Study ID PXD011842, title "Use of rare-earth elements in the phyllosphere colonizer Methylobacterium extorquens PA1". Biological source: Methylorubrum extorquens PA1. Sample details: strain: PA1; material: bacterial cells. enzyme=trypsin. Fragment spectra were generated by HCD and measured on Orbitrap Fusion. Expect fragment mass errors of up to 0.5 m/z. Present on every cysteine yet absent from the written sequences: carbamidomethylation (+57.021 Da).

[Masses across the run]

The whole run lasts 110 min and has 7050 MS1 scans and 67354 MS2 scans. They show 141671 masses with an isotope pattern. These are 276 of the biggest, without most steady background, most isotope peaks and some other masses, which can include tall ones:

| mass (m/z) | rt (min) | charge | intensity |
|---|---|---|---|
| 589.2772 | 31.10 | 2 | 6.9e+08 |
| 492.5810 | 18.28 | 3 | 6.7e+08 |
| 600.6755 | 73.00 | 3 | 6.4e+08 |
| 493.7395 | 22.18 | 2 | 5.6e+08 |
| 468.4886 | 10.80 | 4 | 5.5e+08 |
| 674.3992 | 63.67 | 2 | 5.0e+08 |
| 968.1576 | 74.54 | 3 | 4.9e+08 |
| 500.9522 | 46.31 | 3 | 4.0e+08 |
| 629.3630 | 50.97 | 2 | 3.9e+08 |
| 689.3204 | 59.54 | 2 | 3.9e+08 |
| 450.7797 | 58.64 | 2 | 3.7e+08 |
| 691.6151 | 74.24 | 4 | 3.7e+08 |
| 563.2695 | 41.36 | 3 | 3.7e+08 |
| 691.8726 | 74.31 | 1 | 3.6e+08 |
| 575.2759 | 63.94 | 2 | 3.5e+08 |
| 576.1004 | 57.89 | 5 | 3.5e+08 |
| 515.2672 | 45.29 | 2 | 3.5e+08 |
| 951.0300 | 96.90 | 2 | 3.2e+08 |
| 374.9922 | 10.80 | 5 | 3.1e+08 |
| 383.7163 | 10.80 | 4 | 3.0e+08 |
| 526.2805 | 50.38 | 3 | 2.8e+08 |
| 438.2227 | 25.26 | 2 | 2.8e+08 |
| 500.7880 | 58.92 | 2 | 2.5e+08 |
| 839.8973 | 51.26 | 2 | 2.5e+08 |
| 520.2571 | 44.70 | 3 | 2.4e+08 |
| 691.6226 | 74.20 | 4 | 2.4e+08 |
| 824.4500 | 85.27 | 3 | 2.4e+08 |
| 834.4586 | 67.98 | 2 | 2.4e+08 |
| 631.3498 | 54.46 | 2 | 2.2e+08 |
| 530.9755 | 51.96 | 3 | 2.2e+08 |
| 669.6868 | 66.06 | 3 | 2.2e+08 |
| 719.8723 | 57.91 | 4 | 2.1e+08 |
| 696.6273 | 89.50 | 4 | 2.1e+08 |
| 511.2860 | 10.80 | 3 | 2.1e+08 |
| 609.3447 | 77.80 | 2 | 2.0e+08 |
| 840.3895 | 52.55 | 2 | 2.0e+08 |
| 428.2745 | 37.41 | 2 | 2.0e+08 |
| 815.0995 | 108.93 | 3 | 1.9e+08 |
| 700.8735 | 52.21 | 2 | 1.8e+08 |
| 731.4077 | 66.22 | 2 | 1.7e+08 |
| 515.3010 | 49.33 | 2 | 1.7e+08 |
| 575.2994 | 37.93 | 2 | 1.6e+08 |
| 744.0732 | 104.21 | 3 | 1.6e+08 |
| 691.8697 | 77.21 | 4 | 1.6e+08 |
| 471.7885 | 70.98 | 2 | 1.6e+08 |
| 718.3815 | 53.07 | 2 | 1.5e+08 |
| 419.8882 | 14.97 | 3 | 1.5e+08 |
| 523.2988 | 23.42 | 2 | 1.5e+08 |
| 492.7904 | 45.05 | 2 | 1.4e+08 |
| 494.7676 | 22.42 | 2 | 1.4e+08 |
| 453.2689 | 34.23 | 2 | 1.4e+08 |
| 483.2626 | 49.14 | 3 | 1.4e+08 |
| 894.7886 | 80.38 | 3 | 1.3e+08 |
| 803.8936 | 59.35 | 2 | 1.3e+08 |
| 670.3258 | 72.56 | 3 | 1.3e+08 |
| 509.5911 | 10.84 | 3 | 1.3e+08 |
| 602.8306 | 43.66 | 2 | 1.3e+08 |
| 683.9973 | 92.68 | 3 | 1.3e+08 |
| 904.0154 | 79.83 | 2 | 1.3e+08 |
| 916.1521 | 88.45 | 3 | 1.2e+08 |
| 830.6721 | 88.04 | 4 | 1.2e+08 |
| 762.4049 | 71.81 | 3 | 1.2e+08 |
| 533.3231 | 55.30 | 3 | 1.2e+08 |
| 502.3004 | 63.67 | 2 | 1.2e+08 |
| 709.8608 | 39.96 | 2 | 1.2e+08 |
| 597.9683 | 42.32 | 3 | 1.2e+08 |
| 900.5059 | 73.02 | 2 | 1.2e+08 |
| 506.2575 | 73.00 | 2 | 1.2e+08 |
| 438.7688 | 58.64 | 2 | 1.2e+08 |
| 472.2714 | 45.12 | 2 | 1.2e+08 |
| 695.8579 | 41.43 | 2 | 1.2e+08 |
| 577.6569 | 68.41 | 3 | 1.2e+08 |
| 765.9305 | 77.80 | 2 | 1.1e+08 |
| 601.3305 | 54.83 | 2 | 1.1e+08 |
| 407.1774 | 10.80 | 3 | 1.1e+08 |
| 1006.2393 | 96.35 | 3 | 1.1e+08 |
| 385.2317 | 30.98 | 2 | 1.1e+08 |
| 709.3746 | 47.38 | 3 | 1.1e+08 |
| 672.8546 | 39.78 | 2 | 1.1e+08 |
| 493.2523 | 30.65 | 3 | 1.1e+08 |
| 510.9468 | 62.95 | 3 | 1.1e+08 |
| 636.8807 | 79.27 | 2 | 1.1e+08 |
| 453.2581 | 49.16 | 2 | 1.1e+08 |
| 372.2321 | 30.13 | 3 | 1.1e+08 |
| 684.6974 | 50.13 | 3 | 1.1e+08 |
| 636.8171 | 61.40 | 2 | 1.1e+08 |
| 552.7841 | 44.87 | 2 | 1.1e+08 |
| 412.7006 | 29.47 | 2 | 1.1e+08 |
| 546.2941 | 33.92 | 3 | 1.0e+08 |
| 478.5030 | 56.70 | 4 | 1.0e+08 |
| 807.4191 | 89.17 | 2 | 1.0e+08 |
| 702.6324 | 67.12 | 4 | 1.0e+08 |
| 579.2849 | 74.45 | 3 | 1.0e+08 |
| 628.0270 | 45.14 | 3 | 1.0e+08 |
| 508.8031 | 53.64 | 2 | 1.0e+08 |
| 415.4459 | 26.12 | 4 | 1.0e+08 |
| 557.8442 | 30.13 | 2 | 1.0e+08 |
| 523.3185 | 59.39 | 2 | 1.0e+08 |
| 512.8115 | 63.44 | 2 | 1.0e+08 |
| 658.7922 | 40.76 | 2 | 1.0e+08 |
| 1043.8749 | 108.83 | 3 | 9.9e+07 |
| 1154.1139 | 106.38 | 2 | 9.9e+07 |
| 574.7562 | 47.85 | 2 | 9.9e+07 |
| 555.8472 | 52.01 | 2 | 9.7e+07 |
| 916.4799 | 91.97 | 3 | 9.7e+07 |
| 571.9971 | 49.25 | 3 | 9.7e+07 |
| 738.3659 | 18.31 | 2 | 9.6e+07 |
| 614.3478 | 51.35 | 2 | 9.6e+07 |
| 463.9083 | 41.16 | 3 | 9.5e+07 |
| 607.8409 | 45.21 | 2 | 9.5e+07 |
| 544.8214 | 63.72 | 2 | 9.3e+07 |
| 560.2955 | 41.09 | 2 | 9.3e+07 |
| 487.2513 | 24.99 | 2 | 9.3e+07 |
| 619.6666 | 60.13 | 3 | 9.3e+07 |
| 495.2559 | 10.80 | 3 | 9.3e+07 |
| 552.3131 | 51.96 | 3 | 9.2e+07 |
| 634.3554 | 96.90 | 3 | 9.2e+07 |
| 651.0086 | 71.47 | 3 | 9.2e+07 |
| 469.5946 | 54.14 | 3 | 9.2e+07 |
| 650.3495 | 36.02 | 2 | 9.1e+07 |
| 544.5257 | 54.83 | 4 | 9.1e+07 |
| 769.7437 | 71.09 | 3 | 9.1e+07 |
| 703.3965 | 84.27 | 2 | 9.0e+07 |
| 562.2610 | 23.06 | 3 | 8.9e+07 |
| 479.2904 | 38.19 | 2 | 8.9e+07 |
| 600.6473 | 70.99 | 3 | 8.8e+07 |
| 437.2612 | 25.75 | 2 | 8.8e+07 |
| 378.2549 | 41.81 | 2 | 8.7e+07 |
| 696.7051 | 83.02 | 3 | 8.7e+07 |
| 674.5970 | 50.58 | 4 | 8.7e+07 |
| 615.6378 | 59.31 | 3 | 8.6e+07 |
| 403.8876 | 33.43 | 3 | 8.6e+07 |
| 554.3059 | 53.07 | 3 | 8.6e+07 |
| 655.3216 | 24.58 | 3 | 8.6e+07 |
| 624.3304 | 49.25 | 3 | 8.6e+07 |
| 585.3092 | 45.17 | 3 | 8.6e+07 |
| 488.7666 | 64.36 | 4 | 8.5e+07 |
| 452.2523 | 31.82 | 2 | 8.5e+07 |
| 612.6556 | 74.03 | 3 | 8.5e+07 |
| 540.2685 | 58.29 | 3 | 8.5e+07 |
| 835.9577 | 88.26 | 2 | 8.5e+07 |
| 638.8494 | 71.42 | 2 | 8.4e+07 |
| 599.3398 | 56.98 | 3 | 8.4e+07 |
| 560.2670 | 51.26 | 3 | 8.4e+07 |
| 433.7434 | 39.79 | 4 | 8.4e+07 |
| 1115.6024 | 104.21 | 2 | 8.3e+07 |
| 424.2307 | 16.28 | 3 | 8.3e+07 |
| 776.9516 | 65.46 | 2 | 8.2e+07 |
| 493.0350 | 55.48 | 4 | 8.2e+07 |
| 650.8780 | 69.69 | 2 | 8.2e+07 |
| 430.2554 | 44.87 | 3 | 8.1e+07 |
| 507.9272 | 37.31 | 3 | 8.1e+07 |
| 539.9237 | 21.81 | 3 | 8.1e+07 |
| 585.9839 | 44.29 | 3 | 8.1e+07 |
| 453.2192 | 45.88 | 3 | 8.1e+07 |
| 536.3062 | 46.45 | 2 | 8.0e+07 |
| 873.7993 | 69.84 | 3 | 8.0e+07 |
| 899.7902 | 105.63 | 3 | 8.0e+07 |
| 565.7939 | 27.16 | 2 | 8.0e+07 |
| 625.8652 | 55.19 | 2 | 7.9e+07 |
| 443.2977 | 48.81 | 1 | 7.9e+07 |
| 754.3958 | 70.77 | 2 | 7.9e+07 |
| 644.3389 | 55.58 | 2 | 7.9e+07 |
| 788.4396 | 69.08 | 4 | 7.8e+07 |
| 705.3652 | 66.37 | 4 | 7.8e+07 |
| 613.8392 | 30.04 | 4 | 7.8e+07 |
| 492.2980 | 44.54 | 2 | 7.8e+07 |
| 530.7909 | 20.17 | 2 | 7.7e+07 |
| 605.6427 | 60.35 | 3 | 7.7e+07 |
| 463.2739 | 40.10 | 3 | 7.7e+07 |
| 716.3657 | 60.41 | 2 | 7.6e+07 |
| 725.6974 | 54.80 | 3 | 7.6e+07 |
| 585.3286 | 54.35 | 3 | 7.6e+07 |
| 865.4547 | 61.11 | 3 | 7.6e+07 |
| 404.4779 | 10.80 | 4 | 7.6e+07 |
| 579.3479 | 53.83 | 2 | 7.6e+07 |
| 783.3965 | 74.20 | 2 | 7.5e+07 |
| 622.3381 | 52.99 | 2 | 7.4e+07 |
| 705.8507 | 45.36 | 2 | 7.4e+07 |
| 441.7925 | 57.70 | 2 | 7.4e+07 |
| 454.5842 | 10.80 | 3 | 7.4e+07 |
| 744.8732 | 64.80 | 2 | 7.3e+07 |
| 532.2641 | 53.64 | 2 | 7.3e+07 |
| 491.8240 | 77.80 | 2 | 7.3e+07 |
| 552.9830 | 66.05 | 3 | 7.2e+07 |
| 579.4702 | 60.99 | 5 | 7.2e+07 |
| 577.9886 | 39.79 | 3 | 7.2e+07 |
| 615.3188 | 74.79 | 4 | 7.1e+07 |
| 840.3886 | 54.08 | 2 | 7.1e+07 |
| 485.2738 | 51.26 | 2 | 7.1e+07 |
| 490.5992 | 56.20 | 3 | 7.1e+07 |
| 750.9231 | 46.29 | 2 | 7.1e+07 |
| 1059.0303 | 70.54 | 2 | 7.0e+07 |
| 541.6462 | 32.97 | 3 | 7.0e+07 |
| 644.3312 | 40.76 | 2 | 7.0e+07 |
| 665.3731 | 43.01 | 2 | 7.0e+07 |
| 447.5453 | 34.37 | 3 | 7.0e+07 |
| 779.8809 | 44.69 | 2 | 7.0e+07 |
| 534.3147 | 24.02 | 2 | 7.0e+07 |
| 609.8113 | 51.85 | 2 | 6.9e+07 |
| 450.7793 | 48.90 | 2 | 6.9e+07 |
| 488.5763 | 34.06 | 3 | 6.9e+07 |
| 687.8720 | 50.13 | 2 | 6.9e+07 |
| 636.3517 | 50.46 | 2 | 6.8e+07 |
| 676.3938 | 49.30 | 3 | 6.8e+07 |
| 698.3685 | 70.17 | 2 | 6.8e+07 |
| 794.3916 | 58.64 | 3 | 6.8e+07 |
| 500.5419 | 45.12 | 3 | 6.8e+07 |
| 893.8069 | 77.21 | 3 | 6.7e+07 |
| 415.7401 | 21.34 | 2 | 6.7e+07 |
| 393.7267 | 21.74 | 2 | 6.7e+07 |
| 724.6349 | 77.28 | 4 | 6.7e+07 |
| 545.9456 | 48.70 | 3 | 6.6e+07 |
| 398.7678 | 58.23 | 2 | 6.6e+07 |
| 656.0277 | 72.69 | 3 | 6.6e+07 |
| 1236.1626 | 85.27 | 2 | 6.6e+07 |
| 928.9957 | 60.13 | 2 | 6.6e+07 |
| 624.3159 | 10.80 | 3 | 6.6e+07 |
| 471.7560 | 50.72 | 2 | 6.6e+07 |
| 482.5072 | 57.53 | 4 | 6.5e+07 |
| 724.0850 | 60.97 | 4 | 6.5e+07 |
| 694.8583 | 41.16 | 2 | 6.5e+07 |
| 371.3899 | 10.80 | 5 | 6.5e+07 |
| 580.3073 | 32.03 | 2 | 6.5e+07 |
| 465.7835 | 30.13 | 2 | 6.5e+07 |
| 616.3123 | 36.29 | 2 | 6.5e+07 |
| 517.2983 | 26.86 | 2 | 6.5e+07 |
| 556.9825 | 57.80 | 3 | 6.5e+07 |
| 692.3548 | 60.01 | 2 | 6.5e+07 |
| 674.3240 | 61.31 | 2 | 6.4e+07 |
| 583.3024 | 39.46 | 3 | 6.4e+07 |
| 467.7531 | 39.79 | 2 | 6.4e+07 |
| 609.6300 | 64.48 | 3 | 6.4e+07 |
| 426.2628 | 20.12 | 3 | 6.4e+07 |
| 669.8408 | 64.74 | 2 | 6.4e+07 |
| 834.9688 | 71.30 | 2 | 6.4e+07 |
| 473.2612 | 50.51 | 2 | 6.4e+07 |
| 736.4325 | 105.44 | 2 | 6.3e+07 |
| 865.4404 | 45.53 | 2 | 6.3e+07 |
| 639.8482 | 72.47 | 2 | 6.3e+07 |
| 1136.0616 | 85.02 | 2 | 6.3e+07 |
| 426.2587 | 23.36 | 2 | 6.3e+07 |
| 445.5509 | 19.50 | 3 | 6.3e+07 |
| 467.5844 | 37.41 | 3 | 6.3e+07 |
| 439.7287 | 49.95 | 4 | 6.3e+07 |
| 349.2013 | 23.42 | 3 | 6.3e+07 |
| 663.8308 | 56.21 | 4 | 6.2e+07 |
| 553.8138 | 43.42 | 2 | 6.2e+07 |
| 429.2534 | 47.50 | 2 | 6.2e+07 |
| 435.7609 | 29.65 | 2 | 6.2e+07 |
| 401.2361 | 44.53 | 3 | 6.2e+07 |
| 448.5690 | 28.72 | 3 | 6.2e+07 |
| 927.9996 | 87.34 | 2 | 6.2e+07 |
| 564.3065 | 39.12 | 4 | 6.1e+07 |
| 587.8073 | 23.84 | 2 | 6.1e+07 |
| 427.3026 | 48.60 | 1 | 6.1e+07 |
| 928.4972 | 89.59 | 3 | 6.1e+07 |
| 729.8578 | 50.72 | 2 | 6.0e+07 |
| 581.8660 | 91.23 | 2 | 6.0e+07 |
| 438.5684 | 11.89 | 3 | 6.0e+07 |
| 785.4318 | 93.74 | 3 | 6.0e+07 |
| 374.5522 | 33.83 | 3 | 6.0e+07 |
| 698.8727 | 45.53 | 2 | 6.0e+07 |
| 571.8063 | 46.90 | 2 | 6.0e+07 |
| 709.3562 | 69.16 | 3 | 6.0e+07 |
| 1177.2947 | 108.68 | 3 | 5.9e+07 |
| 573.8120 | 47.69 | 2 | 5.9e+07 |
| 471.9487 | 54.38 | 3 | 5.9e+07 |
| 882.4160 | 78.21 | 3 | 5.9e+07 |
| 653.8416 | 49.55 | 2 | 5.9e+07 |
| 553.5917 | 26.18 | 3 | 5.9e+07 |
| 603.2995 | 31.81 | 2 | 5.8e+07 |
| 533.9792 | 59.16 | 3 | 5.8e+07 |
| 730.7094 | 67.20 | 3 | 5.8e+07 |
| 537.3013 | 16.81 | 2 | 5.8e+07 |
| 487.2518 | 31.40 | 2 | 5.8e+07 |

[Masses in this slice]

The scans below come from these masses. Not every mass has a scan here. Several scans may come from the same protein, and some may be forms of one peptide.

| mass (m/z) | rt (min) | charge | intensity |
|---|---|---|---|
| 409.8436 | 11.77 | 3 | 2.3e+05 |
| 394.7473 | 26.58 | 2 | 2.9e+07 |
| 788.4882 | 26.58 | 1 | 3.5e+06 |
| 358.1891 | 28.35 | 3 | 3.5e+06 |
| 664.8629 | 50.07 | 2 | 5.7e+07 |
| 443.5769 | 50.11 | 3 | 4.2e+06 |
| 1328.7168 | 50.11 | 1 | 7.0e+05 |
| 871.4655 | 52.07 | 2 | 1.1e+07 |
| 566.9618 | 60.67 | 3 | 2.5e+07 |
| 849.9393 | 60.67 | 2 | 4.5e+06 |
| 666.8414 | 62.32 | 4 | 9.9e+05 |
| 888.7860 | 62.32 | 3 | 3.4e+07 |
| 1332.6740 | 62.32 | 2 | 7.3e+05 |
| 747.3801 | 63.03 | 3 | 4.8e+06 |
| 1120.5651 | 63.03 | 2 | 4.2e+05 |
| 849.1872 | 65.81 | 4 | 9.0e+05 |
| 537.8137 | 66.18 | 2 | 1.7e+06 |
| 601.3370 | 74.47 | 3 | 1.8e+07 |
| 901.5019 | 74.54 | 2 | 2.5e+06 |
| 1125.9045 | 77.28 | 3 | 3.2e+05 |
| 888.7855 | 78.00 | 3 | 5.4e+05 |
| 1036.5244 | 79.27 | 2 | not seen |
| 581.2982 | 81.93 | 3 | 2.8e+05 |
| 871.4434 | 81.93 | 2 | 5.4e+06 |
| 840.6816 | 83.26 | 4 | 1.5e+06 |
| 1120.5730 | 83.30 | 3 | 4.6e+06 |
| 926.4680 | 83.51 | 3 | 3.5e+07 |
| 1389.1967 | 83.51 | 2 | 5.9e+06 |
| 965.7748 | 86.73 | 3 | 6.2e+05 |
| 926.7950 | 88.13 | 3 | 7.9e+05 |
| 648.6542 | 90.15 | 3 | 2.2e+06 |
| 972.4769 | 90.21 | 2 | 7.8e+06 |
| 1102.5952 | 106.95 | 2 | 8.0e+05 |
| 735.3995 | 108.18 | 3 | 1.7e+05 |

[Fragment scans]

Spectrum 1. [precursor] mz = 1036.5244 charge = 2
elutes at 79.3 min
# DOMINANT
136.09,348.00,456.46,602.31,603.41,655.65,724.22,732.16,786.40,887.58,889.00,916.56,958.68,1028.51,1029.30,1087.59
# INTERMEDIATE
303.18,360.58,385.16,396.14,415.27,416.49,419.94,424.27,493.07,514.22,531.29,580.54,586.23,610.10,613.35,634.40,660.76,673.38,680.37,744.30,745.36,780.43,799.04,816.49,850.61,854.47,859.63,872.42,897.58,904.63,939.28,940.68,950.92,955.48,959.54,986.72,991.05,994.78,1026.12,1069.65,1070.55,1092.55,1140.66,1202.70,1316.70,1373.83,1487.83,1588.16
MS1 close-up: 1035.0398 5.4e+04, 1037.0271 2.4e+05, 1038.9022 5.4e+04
Annotation:
- y2+, 303.18
- y4+, 602.31
- y6+, 816.49
- y7+, 887.58
- y8+, 958.68
- y9+, 1087.59
- b6+, 586.23
- b9+, 872.42
- y8-H2O+, 940.68
- y9-H2O+, 1069.65
- b9-H2O+, 854.47
- precursor-NH3++, 1028.51
Call: GALNETNGDLEAAVDWLRK
Assignment confidence: 0.99
Alternatives: none

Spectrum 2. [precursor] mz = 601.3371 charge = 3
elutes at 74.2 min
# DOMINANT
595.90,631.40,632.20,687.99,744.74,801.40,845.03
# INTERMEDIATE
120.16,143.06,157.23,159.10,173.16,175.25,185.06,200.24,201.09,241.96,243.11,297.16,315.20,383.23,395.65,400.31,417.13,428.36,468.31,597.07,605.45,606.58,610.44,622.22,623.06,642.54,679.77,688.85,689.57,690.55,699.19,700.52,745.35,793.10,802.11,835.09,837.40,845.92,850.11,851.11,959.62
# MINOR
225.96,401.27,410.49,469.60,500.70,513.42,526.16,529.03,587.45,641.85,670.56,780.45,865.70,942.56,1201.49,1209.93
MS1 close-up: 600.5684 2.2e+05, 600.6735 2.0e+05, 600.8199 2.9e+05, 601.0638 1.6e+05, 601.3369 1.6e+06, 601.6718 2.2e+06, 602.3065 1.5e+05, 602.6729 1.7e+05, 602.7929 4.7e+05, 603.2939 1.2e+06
Annotation:
- y1+, 175.25
- y10++, 595.90
- y11++, 631.40
- y12++, 687.99
- y13++, 744.74
- y14++, 801.40
- y15++, 845.03
- b3+, 315.20
- b4+, 428.36
- b3-H2O+, 297.16
- a2+, 173.16
- a4+, 400.31
Call: LSNLIATIGENMTLRR
Assignment confidence: 0.99
Alternatives: none

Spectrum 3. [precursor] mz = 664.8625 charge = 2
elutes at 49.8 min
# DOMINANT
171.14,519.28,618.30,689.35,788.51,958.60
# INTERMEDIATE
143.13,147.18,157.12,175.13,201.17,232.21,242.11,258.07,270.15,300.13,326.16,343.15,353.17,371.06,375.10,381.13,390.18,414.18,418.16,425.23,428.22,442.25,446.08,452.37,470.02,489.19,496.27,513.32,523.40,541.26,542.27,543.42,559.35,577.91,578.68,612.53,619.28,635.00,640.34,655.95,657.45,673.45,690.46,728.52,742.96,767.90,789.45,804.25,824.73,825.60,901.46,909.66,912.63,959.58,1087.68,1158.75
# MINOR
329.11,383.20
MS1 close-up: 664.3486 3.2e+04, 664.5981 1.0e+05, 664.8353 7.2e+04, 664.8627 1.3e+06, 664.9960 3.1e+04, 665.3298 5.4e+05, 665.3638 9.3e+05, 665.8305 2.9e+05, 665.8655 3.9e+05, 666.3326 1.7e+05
Annotation:
- y1+, 175.13
- y2+, 232.21
- y4+, 390.18
- y5+, 519.28
- y6+, 618.30
- y7+, 689.35
- y8+, 788.51
- y9+, 901.46
- y10+, 958.60
- y11+, 1087.68
- y12+, 1158.75
- b2+, 171.14
- b3+, 242.11
- b4+, 371.06
- b5+, 428.22
- b6+, 541.26
- b7+, 640.34
- y1-H2O+, 157.12
- b4-H2O+, 353.17
- b6-H2O+, 523.40
- a2+, 143.13
- a4+, 343.15
- a6+, 513.32
- precursor-H2O++, 655.95
- b6+ iso1, 542.27
- y6+ iso1, 619.28
- y7+ iso1, 690.46
- y8+ iso1, 789.45
- y10+ iso1, 959.58
Call: VAAEGLVAVESAGR
Assignment confidence: 0.99
Alternatives: none

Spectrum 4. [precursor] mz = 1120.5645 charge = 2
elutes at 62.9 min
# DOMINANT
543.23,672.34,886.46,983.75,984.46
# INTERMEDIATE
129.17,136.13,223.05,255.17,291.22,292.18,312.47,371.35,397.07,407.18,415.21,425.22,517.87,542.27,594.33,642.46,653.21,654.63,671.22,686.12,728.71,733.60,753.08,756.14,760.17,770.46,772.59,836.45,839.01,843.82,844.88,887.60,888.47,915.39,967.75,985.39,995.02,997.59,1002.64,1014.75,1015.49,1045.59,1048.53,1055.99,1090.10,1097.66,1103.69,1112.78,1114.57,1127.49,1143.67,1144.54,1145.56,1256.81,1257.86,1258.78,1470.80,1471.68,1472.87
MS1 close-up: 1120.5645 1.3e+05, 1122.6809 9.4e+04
Annotation:
- y3+, 291.22
- y5+, 543.23
- y6+, 642.46
- y8+, 886.46
- y9+, 1014.75
- y10+, 1143.67
- y11+, 1256.81
- y13+, 1470.80
- b4+, 542.27
- b5+, 671.22
- b6+, 770.46
- b8+, 984.46
- b9+, 1097.66
- y1-H2O+, 129.17
- b5-H2O+, 653.21
- a2+, 223.05
- immonium Y, 136.13
- y8+ iso1, 887.60
- b8+ iso1, 985.39
- y11+ iso1, 1257.86
Call: SYYKEVTLLEQPFVHDGSK
Assignment confidence: 0.99
Alternatives: none

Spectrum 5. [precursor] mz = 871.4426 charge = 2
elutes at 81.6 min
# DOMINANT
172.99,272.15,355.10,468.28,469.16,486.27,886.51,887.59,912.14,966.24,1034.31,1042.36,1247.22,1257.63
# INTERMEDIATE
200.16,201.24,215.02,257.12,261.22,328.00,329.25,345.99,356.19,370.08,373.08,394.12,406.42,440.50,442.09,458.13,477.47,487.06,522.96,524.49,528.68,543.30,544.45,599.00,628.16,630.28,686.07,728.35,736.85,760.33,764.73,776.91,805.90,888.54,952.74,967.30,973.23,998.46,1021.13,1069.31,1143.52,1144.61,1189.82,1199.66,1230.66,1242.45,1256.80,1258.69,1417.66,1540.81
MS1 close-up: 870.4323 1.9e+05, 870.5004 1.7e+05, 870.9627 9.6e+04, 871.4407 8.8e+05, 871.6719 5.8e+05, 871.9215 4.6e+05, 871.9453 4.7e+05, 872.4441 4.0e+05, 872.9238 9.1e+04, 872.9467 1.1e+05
Relative to scan 4, the neutral mass is about 498.24 Da lighter. Recurring here: scan 4's y5+, y8+, y10+ and y11+. Moved by the same mass: that scan's b5+ to 172.99 (b1+ here), b6+ to 272.15 (b2+ here), b8+ to 486.27 (b4+ here).
Annotation:
- y4+, 406.42
- y5+, 543.30
- y8+, 886.51
- y10+, 1143.52
- y11+, 1256.80
- b1+, 172.99
- b2+, 272.15
- b3+, 373.08
- b4+, 486.27
- b6+, 728.35
- b10+, 1199.66
- b3-H2O+, 355.10
- b4-H2O+, 468.28
- a4+, 458.13
- b3-H2O+ iso1, 356.19
- b4-H2O+ iso1, 469.16
Call: [+43.0058]-EVTLLEQPFVHDGSK
Assignment confidence: 0.90
Alternatives: none

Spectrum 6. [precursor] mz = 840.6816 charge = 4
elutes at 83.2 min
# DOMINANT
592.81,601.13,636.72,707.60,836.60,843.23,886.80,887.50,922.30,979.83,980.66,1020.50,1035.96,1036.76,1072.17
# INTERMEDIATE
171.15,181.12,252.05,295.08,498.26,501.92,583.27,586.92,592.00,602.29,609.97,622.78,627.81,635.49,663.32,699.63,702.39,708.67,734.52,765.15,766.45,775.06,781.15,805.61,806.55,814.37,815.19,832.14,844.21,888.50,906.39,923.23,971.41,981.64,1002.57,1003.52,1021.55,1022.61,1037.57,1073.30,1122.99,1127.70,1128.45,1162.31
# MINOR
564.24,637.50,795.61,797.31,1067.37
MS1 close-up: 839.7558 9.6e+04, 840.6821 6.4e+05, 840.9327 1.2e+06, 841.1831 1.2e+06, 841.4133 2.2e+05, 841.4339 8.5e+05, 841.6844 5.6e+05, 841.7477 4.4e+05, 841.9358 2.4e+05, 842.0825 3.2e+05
Annotation:
- y7+, 887.50
- y12++, 707.60
- y13++, 765.15
- y14++, 814.37
- y15++, 843.23
- y16++, 886.80
- y17++, 922.30
- y18++, 979.83
- y19++, 1035.96
- y22+++, 781.15
- b5+, 564.24
- b6+, 663.32
- b7+, 734.52
- b9+, 906.39
- b10+, 1020.50
- b12++, 609.97
- b23++, 1122.99
- y4-NH3+, 498.26
- b10-H2O+, 1002.57
- b8+ or y14-H2O++, 805.61
- y7+ iso1, 888.50
- b10+ iso1, 1021.55
Call: [-17.0265]-QIAMHVAATNPTALDASGVDQAVVERESNILR
Assignment confidence: 0.99
Alternatives: none

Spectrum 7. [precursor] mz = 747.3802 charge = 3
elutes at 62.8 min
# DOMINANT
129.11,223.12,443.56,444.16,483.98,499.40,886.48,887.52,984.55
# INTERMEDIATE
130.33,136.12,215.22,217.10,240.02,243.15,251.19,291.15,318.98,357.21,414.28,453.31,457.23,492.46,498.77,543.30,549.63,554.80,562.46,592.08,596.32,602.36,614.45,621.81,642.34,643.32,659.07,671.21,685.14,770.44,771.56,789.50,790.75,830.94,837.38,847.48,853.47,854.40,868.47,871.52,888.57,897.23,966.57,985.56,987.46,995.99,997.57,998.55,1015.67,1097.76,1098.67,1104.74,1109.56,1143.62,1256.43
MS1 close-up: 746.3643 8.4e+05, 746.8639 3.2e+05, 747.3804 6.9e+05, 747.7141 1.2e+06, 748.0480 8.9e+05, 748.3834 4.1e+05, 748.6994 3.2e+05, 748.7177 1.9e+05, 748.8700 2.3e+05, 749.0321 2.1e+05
Same neutral mass as scan 4, in a different charge state and at about the same time. The peaks in common include scan 4's b6+, b8+, b9+, y3+, y5+, y6+, y8+ and y10+.
Annotation:
- y3+, 291.15
- y5+, 543.30
- y6+, 642.34
- y7+, 789.50
- y8+, 886.48
- y10+, 1143.62
- b2+, 251.19
- b3+, 414.28
- b5+, 671.21
- b6+, 770.44
- b7+, 871.52
- b8+, 984.55
- b9+, 1097.76
- b9++, 549.63
- y1-H2O+, 129.11
- y8-H2O+, 868.47
- b7-H2O+, 853.47
- a2+, 223.12
- b8-H2O+ or b16-H2O++, 966.57
- immonium Y, 136.12
- y6+ iso1, 643.32
- b6+ iso1, 771.56
- y8+ iso1, 887.52
- b8+ iso1, 985.56
Call: SYYKEVTLLEQPFVHDGSK
Assignment confidence: 0.99
Alternatives: none

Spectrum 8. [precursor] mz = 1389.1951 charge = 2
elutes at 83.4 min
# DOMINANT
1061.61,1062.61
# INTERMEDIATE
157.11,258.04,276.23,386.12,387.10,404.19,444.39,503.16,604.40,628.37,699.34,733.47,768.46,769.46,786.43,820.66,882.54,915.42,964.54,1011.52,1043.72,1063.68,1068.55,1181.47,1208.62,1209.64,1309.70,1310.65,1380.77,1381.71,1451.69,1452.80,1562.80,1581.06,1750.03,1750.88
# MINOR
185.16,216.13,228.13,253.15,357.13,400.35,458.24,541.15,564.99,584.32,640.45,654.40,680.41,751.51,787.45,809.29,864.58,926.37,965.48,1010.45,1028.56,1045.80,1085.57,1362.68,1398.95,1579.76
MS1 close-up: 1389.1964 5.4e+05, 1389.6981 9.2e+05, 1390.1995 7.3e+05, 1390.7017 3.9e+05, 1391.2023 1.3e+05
Annotation:
- y2+, 276.23
- y3+, 404.19
- y5+, 604.40
- y6+, 733.47
- y9+, 964.54
- y10+, 1061.61
- y11+, 1208.62
- y12+, 1309.70
- y14+, 1451.69
- y15+, 1579.76
- y17+, 1750.03
- b2+, 185.16
- b6+, 628.37
- b8+, 786.43
- b10+, 1028.56
- b11+, 1085.57
- y10-H2O+, 1043.72
- y13-H2O+, 1362.68
- y15-NH3+, 1562.80
- b8-H2O+, 768.46
- b8-NH3+, 769.46
- b9-NH3+, 882.54
- b10-H2O+, 1010.45
- b10-NH3+, 1011.52
- b11-NH3+, 1068.55
- a2+, 157.11
- b8+ iso1, 787.45
- y9+ iso1, 965.48
- y10+ iso1, 1062.61
- y11+ iso1, 1209.64
- y12+ iso1, 1310.65
Call: LALNTDGTLEGLQAATFPGSSETVQEK
Assignment confidence: 0.99
Alternatives: none

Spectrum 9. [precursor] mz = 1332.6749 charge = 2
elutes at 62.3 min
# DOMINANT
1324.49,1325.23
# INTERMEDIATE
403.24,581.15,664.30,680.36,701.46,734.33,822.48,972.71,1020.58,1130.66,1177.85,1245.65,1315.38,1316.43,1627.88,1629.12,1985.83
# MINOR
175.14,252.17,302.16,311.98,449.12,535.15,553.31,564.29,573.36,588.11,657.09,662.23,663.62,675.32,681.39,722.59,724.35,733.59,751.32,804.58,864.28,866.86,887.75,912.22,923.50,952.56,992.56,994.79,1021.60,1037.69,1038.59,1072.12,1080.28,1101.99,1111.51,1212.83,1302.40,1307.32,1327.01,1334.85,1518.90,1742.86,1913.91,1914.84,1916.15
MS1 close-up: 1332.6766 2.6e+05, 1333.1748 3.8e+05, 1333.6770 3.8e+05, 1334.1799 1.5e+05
Annotation:
- y1+, 175.14
- y3+, 403.24
- y5+, 573.36
- y6+, 701.46
- y9+, 972.71
- y11+, 1130.66
- y12+, 1245.65
- y16+, 1627.88
- y19+, 1913.91
- b5+, 581.15
- b6+, 680.36
- b7+, 751.32
- b8+, 822.48
- b9+, 923.50
- b5-NH3+, 564.29
- b7-NH3+, 734.33
- b8-H2O+, 804.58
- b10-NH3+, 1020.58
- a5+, 553.31
- b6+ iso1, 681.39
- b10-NH3+ iso1, 1021.60
- y19+ iso1, 1914.84
Call: QIAMHVAATNPTALDASGVDQAVVER
Assignment confidence: 0.99
Alternatives: none

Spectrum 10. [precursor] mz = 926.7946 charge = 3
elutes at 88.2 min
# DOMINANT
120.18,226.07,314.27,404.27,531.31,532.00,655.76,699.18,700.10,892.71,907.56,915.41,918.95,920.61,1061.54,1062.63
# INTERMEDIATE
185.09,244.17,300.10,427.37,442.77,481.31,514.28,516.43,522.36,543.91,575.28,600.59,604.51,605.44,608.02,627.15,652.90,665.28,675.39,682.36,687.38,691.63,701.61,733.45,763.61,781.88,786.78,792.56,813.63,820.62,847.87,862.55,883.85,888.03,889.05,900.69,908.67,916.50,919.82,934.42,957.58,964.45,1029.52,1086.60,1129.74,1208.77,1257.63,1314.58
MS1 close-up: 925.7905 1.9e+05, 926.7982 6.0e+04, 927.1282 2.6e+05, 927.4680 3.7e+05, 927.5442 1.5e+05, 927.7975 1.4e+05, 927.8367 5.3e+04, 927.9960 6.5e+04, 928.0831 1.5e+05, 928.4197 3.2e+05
Compared with scan 8, the neutral mass is about 0.99 Da heavier. The peaks in common include that scan's b2+, y3+, y5+, y6+, y9+, y10+ and y11+.
Annotation:
- y3+, 404.27
- y5+, 604.51
- y6+, 733.45
- y7+, 820.62
- y8+, 907.56
- y9+, 964.45
- y10+, 1061.54
- y10++, 531.31
- y11+, 1208.77
- b2+, 185.09
- b5+, 514.28
- b9+, 900.69
- b10+, 1029.52
- b11+, 1086.60
- b14++, 700.10
- b23-H2O++, 1129.74
- immonium F, 120.18
- y8+ iso1, 908.67
- y10+ iso1, 1062.63
Call: LALN[+0.9840]TDGTLEGLQAATFPGSSETVQEK
Assignment confidence: 0.90
Alternatives: none

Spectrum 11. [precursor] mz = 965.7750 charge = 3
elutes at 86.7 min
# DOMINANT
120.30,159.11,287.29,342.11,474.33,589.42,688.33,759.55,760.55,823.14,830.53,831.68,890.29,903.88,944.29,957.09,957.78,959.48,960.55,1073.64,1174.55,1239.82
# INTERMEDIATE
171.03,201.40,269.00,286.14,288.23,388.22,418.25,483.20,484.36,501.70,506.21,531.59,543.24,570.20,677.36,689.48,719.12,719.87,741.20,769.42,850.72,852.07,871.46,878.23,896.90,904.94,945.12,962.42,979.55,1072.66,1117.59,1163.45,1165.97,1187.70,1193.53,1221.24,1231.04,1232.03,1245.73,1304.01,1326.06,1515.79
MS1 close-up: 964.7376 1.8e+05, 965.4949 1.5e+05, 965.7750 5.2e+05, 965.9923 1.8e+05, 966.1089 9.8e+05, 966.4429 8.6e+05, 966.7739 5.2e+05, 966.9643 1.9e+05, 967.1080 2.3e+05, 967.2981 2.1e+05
Annotation:
- y2+, 288.23
- y3+, 474.33
- y4+, 589.42
- y5+, 688.33
- y6+, 759.55
- y7+, 830.53
- y8+, 959.48
- y9+, 1072.66
- y10+, 1187.70
- y15++, 852.07
- y17++, 944.29
- y21++, 1174.55
- y22++, 1239.82
- b4+, 287.29
- b5+, 418.25
- b12+, 1193.53
- b14++, 719.12
- b15++, 769.42
- y5+ iso1, 689.48
- y7+ iso1, 831.68
- y8+ iso1, 960.55
Call: TGAGMMDCKGALNETNGDLEAAVDWLR
Assignment confidence: 0.99
Alternatives: none

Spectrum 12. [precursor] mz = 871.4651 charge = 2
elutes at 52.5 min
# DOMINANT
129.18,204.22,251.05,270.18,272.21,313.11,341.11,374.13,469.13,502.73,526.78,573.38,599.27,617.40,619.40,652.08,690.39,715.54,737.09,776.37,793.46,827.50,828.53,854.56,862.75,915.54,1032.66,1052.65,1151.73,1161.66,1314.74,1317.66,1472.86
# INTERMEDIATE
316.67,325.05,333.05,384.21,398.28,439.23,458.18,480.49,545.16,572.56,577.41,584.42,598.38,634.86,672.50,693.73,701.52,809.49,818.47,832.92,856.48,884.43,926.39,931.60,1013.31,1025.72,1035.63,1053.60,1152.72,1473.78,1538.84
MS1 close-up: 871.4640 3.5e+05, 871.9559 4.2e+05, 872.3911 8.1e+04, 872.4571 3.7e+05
Annotation:
- y2+, 204.22
- y4+, 374.13
- y6+, 617.40
- y9+, 915.54
- y10+, 1052.65
- y10++, 526.78
- y11+, 1151.73
- y12+, 1314.74
- y13++, 701.52
- y14+, 1472.86
- y14++, 737.09
- y15++, 793.46
- b3+, 270.18
- b7+, 690.39
- b8+, 827.50
- b9+, 884.43
- b15+, 1538.84
- y6-H2O+, 599.27
- y10-NH3+, 1035.63
- b6-H2O+, 573.38
- b7-H2O+, 672.50
- b8-H2O+, 809.49
- a9+, 856.48
- a2+ or y1-H2O+, 129.18
- precursor-H2O++, 862.75
- y10+ iso1, 1053.60
- y11+ iso1, 1152.72
- y14+ iso1, 1473.78
Call: GVIASYVHGQINEGLGK
Assignment confidence: 0.99
Alternatives: none

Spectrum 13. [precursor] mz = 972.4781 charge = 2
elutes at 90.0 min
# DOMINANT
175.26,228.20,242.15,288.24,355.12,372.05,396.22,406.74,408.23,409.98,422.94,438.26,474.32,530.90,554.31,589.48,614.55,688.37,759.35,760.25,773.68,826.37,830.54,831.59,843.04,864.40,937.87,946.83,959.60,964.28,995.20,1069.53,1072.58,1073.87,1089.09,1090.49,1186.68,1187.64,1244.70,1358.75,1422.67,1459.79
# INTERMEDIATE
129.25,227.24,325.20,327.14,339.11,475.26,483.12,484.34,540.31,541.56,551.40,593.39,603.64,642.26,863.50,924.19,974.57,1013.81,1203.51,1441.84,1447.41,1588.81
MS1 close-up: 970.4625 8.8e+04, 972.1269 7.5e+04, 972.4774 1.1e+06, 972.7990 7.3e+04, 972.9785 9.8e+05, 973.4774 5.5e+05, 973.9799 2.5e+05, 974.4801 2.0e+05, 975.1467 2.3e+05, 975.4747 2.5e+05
Compared with scan 1, this peptide measures about 128.09 Da lighter. Moved by the same mass: that scan's y2+ to 175.26 (y1+ here), y4+ to 474.32 (y3+ here), y6+ to 688.37 (y5+ here), y7+ to 759.35 (y6+ here), y8+ to 830.54 (y7+ here).
Annotation:
- y1+, 175.26
- y2+, 288.24
- y3+, 474.32
- y4+, 589.48
- y5+, 688.37
- y6+, 759.35
- y7+, 830.54
- y8+, 959.60
- y9+, 1072.58
- y10+, 1187.64
- y11+, 1244.70
- y12+, 1358.75
- y13+, 1459.79
- y14+, 1588.81
- b2+, 129.25
- b3+, 242.15
- y13-H2O+, 1441.84
- b4-NH3+, 339.11
- y3+ iso1, 475.26
- y7+ iso1, 831.59
Call: GALNETNGDLEAAVDWLR
Assignment confidence: 0.99
Alternatives: none

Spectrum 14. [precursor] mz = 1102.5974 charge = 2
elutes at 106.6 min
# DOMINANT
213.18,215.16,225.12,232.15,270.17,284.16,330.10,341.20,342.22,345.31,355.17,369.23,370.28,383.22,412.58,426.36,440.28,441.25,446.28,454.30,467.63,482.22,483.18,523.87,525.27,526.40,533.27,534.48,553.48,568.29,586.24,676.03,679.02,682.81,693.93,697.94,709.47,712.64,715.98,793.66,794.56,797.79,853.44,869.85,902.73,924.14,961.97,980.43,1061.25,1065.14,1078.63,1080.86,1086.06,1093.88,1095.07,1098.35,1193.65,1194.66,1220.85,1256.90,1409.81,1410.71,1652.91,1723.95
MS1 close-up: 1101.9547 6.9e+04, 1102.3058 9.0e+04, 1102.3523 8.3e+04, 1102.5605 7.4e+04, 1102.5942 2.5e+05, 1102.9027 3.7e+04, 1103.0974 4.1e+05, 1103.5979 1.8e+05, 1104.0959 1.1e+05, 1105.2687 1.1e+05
Annotation:
- y2+, 232.15
- y3+, 345.31
- y4+, 446.28
- y5+, 533.27
- y7+, 793.66
- y11+, 1193.65
- y13+, 1409.81
- b3+, 270.17
- b4+, 383.22
- b5+, 482.22
- b6+, 553.48
- y17-H2O++, 902.73
- precursor-H2O++, 1093.88
- y13+ iso1, 1410.71
Call: IGVLVALESEGDVEFLSTLGR
Assignment confidence: 0.99
Alternatives: none

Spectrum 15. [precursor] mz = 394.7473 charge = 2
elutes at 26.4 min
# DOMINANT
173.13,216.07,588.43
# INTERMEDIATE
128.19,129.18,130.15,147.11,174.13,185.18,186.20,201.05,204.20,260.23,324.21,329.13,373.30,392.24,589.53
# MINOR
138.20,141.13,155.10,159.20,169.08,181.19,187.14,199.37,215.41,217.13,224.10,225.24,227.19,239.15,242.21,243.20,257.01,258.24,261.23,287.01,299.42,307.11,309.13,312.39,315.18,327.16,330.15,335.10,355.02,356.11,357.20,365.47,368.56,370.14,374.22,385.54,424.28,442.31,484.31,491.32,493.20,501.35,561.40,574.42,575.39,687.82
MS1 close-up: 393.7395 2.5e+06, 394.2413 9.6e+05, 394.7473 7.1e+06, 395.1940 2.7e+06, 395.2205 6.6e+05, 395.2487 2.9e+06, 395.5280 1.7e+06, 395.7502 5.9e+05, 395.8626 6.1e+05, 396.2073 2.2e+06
Annotation:
- y1+, 147.11
- y2+, 260.23
- y3+, 373.30
- y5+, 588.43
- b2+, 201.05
- y1-H2O+, 129.18
- y2-H2O+, 242.21
- y4-NH3+, 484.31
- a2+, 173.13
- y3+ iso1, 374.22
- y5+ iso1, 589.53
Call: TVSQILK
Assignment confidence: 0.95
Alternatives: none

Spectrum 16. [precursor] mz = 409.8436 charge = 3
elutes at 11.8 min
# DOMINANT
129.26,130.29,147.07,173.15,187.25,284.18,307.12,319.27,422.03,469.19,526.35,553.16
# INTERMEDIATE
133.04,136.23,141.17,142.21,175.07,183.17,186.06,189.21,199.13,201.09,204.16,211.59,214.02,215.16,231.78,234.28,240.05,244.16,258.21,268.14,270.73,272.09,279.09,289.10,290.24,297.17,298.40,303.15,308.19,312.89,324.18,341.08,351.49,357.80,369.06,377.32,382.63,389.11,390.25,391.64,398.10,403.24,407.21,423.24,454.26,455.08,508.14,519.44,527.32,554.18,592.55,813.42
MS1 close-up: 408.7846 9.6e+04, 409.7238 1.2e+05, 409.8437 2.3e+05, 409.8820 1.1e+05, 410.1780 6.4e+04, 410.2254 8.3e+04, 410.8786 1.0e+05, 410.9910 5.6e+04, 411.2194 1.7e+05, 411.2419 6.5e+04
Annotation:
- y1+, 147.07
- y2+, 307.12
- y3+, 422.03
- y4+, 553.16
- b2+, 258.21
- b5++, 244.16
- y2-H2O+, 289.10
- b2-H2O+, 240.05
- b5-H2O+, 469.19
- y1-H2O+ or b2++, 129.26
- y4+ iso1, 554.18
Call: EKTGAGMMDCK
Assignment confidence: 0.99
Alternatives: none

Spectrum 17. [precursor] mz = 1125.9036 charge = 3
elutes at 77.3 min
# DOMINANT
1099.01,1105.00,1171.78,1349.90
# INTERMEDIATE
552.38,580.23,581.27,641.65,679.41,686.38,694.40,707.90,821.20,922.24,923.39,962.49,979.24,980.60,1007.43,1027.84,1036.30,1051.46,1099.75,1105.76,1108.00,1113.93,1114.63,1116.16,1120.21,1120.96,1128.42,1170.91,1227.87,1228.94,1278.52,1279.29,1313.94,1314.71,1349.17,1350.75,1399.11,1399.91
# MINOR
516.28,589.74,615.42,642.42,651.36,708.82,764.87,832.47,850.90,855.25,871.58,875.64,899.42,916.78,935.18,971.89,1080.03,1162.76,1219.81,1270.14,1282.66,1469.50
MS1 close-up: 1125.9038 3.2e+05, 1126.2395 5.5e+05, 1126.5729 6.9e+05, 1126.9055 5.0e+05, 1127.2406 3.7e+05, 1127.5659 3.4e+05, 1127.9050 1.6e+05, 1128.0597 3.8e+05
Compared with scan 6, this peptide measures about 15.99 Da heavier. Shared peaks include that scan's y13++. Shifted by that mass: scan 6's b5+ to 580.23, b9+ to 922.24, b10+ to 1036.30.
Annotation:
- y13++, 764.87
- y18++, 979.24
- y22++, 1170.91
- y24++, 1278.52
- y26++, 1349.17
- b5+, 580.23
- b8+, 821.20
- b9+, 922.24
- b10+, 1036.30
- b26-H2O++ or y25++, 1313.94
- b5+ iso1, 581.27
- b9+ iso1, 923.39
Call: [-17.0265]-QIAM[+15.9949]HVAATNPTALDASGVDQAVVERESNILR
Assignment confidence: 0.90
Alternatives: none

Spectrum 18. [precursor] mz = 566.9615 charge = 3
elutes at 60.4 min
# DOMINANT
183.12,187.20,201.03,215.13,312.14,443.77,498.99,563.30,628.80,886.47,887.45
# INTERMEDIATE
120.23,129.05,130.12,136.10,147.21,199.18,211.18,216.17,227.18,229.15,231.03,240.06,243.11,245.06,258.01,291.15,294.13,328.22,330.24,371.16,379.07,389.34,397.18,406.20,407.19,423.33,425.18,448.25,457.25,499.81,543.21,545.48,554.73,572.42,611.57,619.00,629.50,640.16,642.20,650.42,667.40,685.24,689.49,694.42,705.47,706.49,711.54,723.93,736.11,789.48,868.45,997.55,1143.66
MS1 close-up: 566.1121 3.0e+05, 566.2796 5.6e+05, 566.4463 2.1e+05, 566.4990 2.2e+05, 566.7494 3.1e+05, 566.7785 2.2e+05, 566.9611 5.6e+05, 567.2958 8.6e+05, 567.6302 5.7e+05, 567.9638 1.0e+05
Relative to scan 5, the neutral mass is about 43.01 Da lighter. The peaks in common include that scan's y4+, y5+, y8+ and y10+. Shifted by that mass: that scan's b2+ to 229.15, b3+ to 330.24.
Annotation:
- y1+, 147.21
- y3+, 291.15
- y4+, 406.20
- y5+, 543.21
- y6+, 642.20
- y7+, 789.48
- y8+, 886.47
- y8++, 443.77
- y10+, 1143.66
- y10++, 572.42
- y11++, 628.80
- y12+++, 457.25
- y13++, 736.11
- b2+, 229.15
- b3+, 330.24
- b7++, 407.19
- y1-H2O+, 129.05
- y4-NH3+, 389.34
- y9-H2O++, 498.99
- b2-H2O+, 211.18
- b3-H2O+, 312.14
- b4-H2O+, 425.18
- b6-H2O+, 667.40
- a2+, 201.03
- b6+ or y12++, 685.24
- immonium F, 120.23
- y8+ iso1, 887.45
Call: EVTLLEQPFVHDGSK
Assignment confidence: 0.99
Alternatives: none

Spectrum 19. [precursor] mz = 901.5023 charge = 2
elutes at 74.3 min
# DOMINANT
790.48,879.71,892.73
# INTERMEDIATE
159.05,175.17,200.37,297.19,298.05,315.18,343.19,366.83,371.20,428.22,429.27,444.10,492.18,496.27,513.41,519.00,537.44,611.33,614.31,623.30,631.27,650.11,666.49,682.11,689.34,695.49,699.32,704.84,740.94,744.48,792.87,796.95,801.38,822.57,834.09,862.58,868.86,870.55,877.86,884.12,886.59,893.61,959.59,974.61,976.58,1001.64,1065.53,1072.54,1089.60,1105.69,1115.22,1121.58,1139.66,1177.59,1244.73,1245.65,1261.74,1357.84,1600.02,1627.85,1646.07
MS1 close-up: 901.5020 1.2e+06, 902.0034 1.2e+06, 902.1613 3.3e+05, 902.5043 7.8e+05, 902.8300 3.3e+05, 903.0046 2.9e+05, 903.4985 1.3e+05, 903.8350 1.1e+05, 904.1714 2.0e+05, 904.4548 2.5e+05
Same neutral mass as scan 2, at another charge and at about the same time. The peaks in common include scan 2's b3+, b4+, y1+, y11++, y13++ and y14++.
Annotation:
- y1+, 175.17
- y6+, 790.48
- y8+, 976.58
- y9+, 1089.60
- y11+, 1261.74
- y11++, 631.27
- y13++, 744.48
- y14++, 801.38
- b3+, 315.18
- b4+, 428.22
- b15+, 1627.85
- y8-NH3+, 959.59
- y9-NH3+, 1072.54
- y11-NH3+, 1244.73
- y12-NH3+, 1357.84
- b3-H2O+, 297.19
- b3-NH3+, 298.05
- b7-H2O+, 695.49
- a5+, 513.41
- precursor-H2O++, 892.73
- b4+ iso1, 429.27
- y11-NH3+ iso1, 1245.65
Call: LSNLIATIGENMTLRR
Assignment confidence: 0.99
Alternatives: none

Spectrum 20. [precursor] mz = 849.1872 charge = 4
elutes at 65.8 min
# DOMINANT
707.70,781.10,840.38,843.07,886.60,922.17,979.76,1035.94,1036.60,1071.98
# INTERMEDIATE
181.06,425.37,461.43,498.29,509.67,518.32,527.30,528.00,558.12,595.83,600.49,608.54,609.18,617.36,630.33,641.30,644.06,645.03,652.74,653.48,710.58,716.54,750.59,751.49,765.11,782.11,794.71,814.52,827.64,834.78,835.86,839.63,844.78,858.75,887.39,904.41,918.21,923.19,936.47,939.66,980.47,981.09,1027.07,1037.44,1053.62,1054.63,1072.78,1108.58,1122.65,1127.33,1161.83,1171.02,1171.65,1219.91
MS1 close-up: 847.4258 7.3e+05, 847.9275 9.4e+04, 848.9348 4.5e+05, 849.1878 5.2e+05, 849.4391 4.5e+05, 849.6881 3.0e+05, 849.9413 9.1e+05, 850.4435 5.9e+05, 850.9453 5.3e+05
Annotation:
- y12++, 707.70
- y13++, 765.11
- y14++, 814.52
- y15++, 843.07
- y16++, 886.60
- y17++, 922.17
- y18++, 979.76
- y20++, 1071.98
- y22++, 1171.02
- y22+++, 781.10
- b9+, 939.66
- b10+, 1053.62
- b10++, 527.30
- y4-NH3+, 498.29
- y19-H2O++, 1027.07
- y22-H2O++, 1161.83
- y19++ or b30+++, 1035.94
- precursor-H2O++++, 844.78
Call: QIAM[+15.9949]HVAATNPTALDASGVDQAVVERESNILR picked at isotope +1
Assignment confidence: 0.85
Alternatives: none

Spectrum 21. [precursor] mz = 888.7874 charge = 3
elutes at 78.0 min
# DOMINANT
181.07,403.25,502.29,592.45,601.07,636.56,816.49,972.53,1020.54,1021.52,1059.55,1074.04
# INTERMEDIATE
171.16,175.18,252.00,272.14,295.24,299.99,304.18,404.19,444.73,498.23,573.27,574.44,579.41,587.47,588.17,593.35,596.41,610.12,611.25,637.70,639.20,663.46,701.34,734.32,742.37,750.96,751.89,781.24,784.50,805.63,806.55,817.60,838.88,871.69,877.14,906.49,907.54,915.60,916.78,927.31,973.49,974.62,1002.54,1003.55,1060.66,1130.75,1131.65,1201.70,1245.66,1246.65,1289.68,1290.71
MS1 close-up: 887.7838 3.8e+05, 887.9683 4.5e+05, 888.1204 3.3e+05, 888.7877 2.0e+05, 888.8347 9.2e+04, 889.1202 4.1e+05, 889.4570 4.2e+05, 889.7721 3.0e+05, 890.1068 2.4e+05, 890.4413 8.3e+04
Same neutral mass as scan 9, at another charge, but 16 min later. The peaks in common include scan 9's y1+, y3+, y5+, y6+, y9+ and y12+.
Annotation:
- y1+, 175.18
- y2+, 304.18
- y3+, 403.25
- y4+, 502.29
- y5+, 573.27
- y6+, 701.34
- y7+, 816.49
- y8+, 915.60
- y9+, 972.53
- y10+, 1059.55
- y12+, 1245.66
- y17++, 871.69
- b3-H2O+, 295.24
- b9-NH3+, 906.49
- b10-NH3+, 1020.54
- b13-NH3+, 1289.68
- y3+ iso1, 404.19
- y7+ iso1, 817.60
- y9+ iso1, 973.49
- b10-NH3+ iso1, 1021.52
- y10+ iso1, 1060.66
- y12+ iso1, 1246.65
Call: QIAMHVAATNPTALDASGVDQAVVER
Assignment confidence: 0.99
Alternatives: none

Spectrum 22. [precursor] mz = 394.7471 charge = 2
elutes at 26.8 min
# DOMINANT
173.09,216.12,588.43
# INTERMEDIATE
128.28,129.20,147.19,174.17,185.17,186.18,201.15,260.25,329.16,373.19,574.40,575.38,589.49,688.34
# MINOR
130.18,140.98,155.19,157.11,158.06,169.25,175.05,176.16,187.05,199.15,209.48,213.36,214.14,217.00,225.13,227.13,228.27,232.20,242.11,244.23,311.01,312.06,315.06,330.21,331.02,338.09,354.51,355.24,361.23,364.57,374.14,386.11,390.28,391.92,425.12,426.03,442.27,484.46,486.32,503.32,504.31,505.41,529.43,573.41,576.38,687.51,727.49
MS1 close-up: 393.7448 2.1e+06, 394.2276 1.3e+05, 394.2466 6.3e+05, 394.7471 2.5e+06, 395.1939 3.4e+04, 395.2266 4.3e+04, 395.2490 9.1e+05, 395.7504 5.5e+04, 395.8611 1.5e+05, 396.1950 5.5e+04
The same precursor as scan 15 and at about the same time. The peaks in common include scan 15's b2+, y1+, y3+ and y5+.
Annotation:
- y1+, 147.19
- y3+, 373.19
- y5+, 588.43
- y6+, 687.51
- b2+, 201.15
- y1-H2O+, 129.20
- y3-H2O+, 355.24
- a2+, 173.09
- y2+ or a3+, 260.25
- y3+ iso1, 374.14
- y5+ iso1, 589.49
Call: TVSQILK
Assignment confidence: 0.70
Alternatives: none

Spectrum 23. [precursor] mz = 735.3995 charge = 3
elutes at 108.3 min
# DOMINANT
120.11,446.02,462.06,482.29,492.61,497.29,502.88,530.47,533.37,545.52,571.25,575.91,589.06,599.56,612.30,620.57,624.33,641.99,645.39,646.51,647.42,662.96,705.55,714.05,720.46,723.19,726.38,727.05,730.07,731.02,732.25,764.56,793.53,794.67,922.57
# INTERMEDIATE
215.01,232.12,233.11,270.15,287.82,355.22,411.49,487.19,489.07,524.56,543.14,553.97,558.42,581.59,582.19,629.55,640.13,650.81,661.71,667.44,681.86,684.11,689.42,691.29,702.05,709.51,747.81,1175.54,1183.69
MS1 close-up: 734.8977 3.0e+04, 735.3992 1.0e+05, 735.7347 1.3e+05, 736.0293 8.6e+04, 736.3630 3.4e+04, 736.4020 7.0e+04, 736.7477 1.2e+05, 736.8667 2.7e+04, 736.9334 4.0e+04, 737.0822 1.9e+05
The same neutral mass as scan 14, in a different charge state, but 2 min later. The peaks in common include scan 14's b3+, b5+, y2+, y5+ and y7+.
Annotation:
- y2+, 232.12
- y5+, 533.37
- y6+, 646.51
- y7+, 793.53
- y8+, 922.57
- y8++, 462.06
- y12++, 661.71
- y13++, 705.55
- b3+, 270.15
- b5+, 482.29
- b12+, 1183.69
- b13++, 641.99
- b10-H2O++, 497.29
- immonium F, 120.11
- y6+ iso1, 647.42
Call: IGVLVALESEGDVEFLSTLGR
Assignment confidence: 0.99
Alternatives: none

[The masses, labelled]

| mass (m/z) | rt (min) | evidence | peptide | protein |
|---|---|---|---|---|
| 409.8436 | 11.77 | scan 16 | EKTGAGMMDCK | tsf |
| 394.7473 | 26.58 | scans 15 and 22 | TVSQILK | tsf |
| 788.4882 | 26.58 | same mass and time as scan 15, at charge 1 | TVSQILK | tsf |
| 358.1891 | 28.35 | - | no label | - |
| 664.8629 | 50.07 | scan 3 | VAAEGLVAVESAGR | tsf |
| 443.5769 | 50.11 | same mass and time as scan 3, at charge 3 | VAAEGLVAVESAGR | tsf |
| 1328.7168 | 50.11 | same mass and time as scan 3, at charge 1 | VAAEGLVAVESAGR | tsf |
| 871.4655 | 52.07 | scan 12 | GVIASYVHGQINEGLGK | tsf |
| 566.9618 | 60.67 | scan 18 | EVTLLEQPFVHDGSK | tsf |
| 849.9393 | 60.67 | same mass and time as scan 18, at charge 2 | EVTLLEQPFVHDGSK | tsf |
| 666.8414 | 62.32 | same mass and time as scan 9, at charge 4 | QIAMHVAATNPTALDASGVDQAVVER | tsf |
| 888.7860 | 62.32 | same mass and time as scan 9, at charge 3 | QIAMHVAATNPTALDASGVDQAVVER | tsf |
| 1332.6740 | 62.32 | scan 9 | QIAMHVAATNPTALDASGVDQAVVER | tsf |
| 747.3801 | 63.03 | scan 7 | SYYKEVTLLEQPFVHDGSK | tsf |
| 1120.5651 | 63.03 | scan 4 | SYYKEVTLLEQPFVHDGSK | tsf |
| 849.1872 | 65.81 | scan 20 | QIAM[+15.9949]HVAATNPTALDASGVDQAVVERESNILR picked at isotope +1 | tsf |
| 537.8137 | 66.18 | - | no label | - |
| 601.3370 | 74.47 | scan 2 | LSNLIATIGENMTLRR | tsf |
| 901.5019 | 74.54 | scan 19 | LSNLIATIGENMTLRR | tsf |
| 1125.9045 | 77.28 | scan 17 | [-17.0265]-QIAM[+15.9949]HVAATNPTALDASGVDQAVVERESNILR | tsf |
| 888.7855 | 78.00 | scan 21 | QIAMHVAATNPTALDASGVDQAVVER | tsf |
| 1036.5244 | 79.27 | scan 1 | GALNETNGDLEAAVDWLRK | tsf |
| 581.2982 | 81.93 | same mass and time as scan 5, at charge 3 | [+43.0058]-EVTLLEQPFVHDGSK | tsf |
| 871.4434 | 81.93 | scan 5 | [+43.0058]-EVTLLEQPFVHDGSK | tsf |
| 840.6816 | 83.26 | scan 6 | [-17.0265]-QIAMHVAATNPTALDASGVDQAVVERESNILR | tsf |
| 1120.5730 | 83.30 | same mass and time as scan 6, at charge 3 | [-17.0265]-QIAMHVAATNPTALDASGVDQAVVERESNILR | tsf |
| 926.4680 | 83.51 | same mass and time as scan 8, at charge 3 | LALNTDGTLEGLQAATFPGSSETVQEK | tsf |
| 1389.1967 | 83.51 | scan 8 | LALNTDGTLEGLQAATFPGSSETVQEK | tsf |
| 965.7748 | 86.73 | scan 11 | TGAGMMDCKGALNETNGDLEAAVDWLR | tsf |
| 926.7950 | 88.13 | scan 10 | LALN[+0.9840]TDGTLEGLQAATFPGSSETVQEK | tsf |
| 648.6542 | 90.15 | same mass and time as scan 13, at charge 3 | GALNETNGDLEAAVDWLR | tsf |
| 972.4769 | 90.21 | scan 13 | GALNETNGDLEAAVDWLR | tsf |
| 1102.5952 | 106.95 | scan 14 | IGVLVALESEGDVEFLSTLGR | tsf |
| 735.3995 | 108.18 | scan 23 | IGVLVALESEGDVEFLSTLGR | tsf |

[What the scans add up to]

- Scans 1, 2, 3, 4, 5, 6, 7, 8, 9, 10, 11, 12, 13, 14, 15, 16, 17, 18, 19, 20, 21 and 23: 14 peptides of Elongation factor Ts (tsf, A9W4G4, Methylorubrum extorquens). These scans cover residues 14-43, 56-69, 99-141, 150-219 and 240-265 of its 306 residues. Scan 22 may belong here too.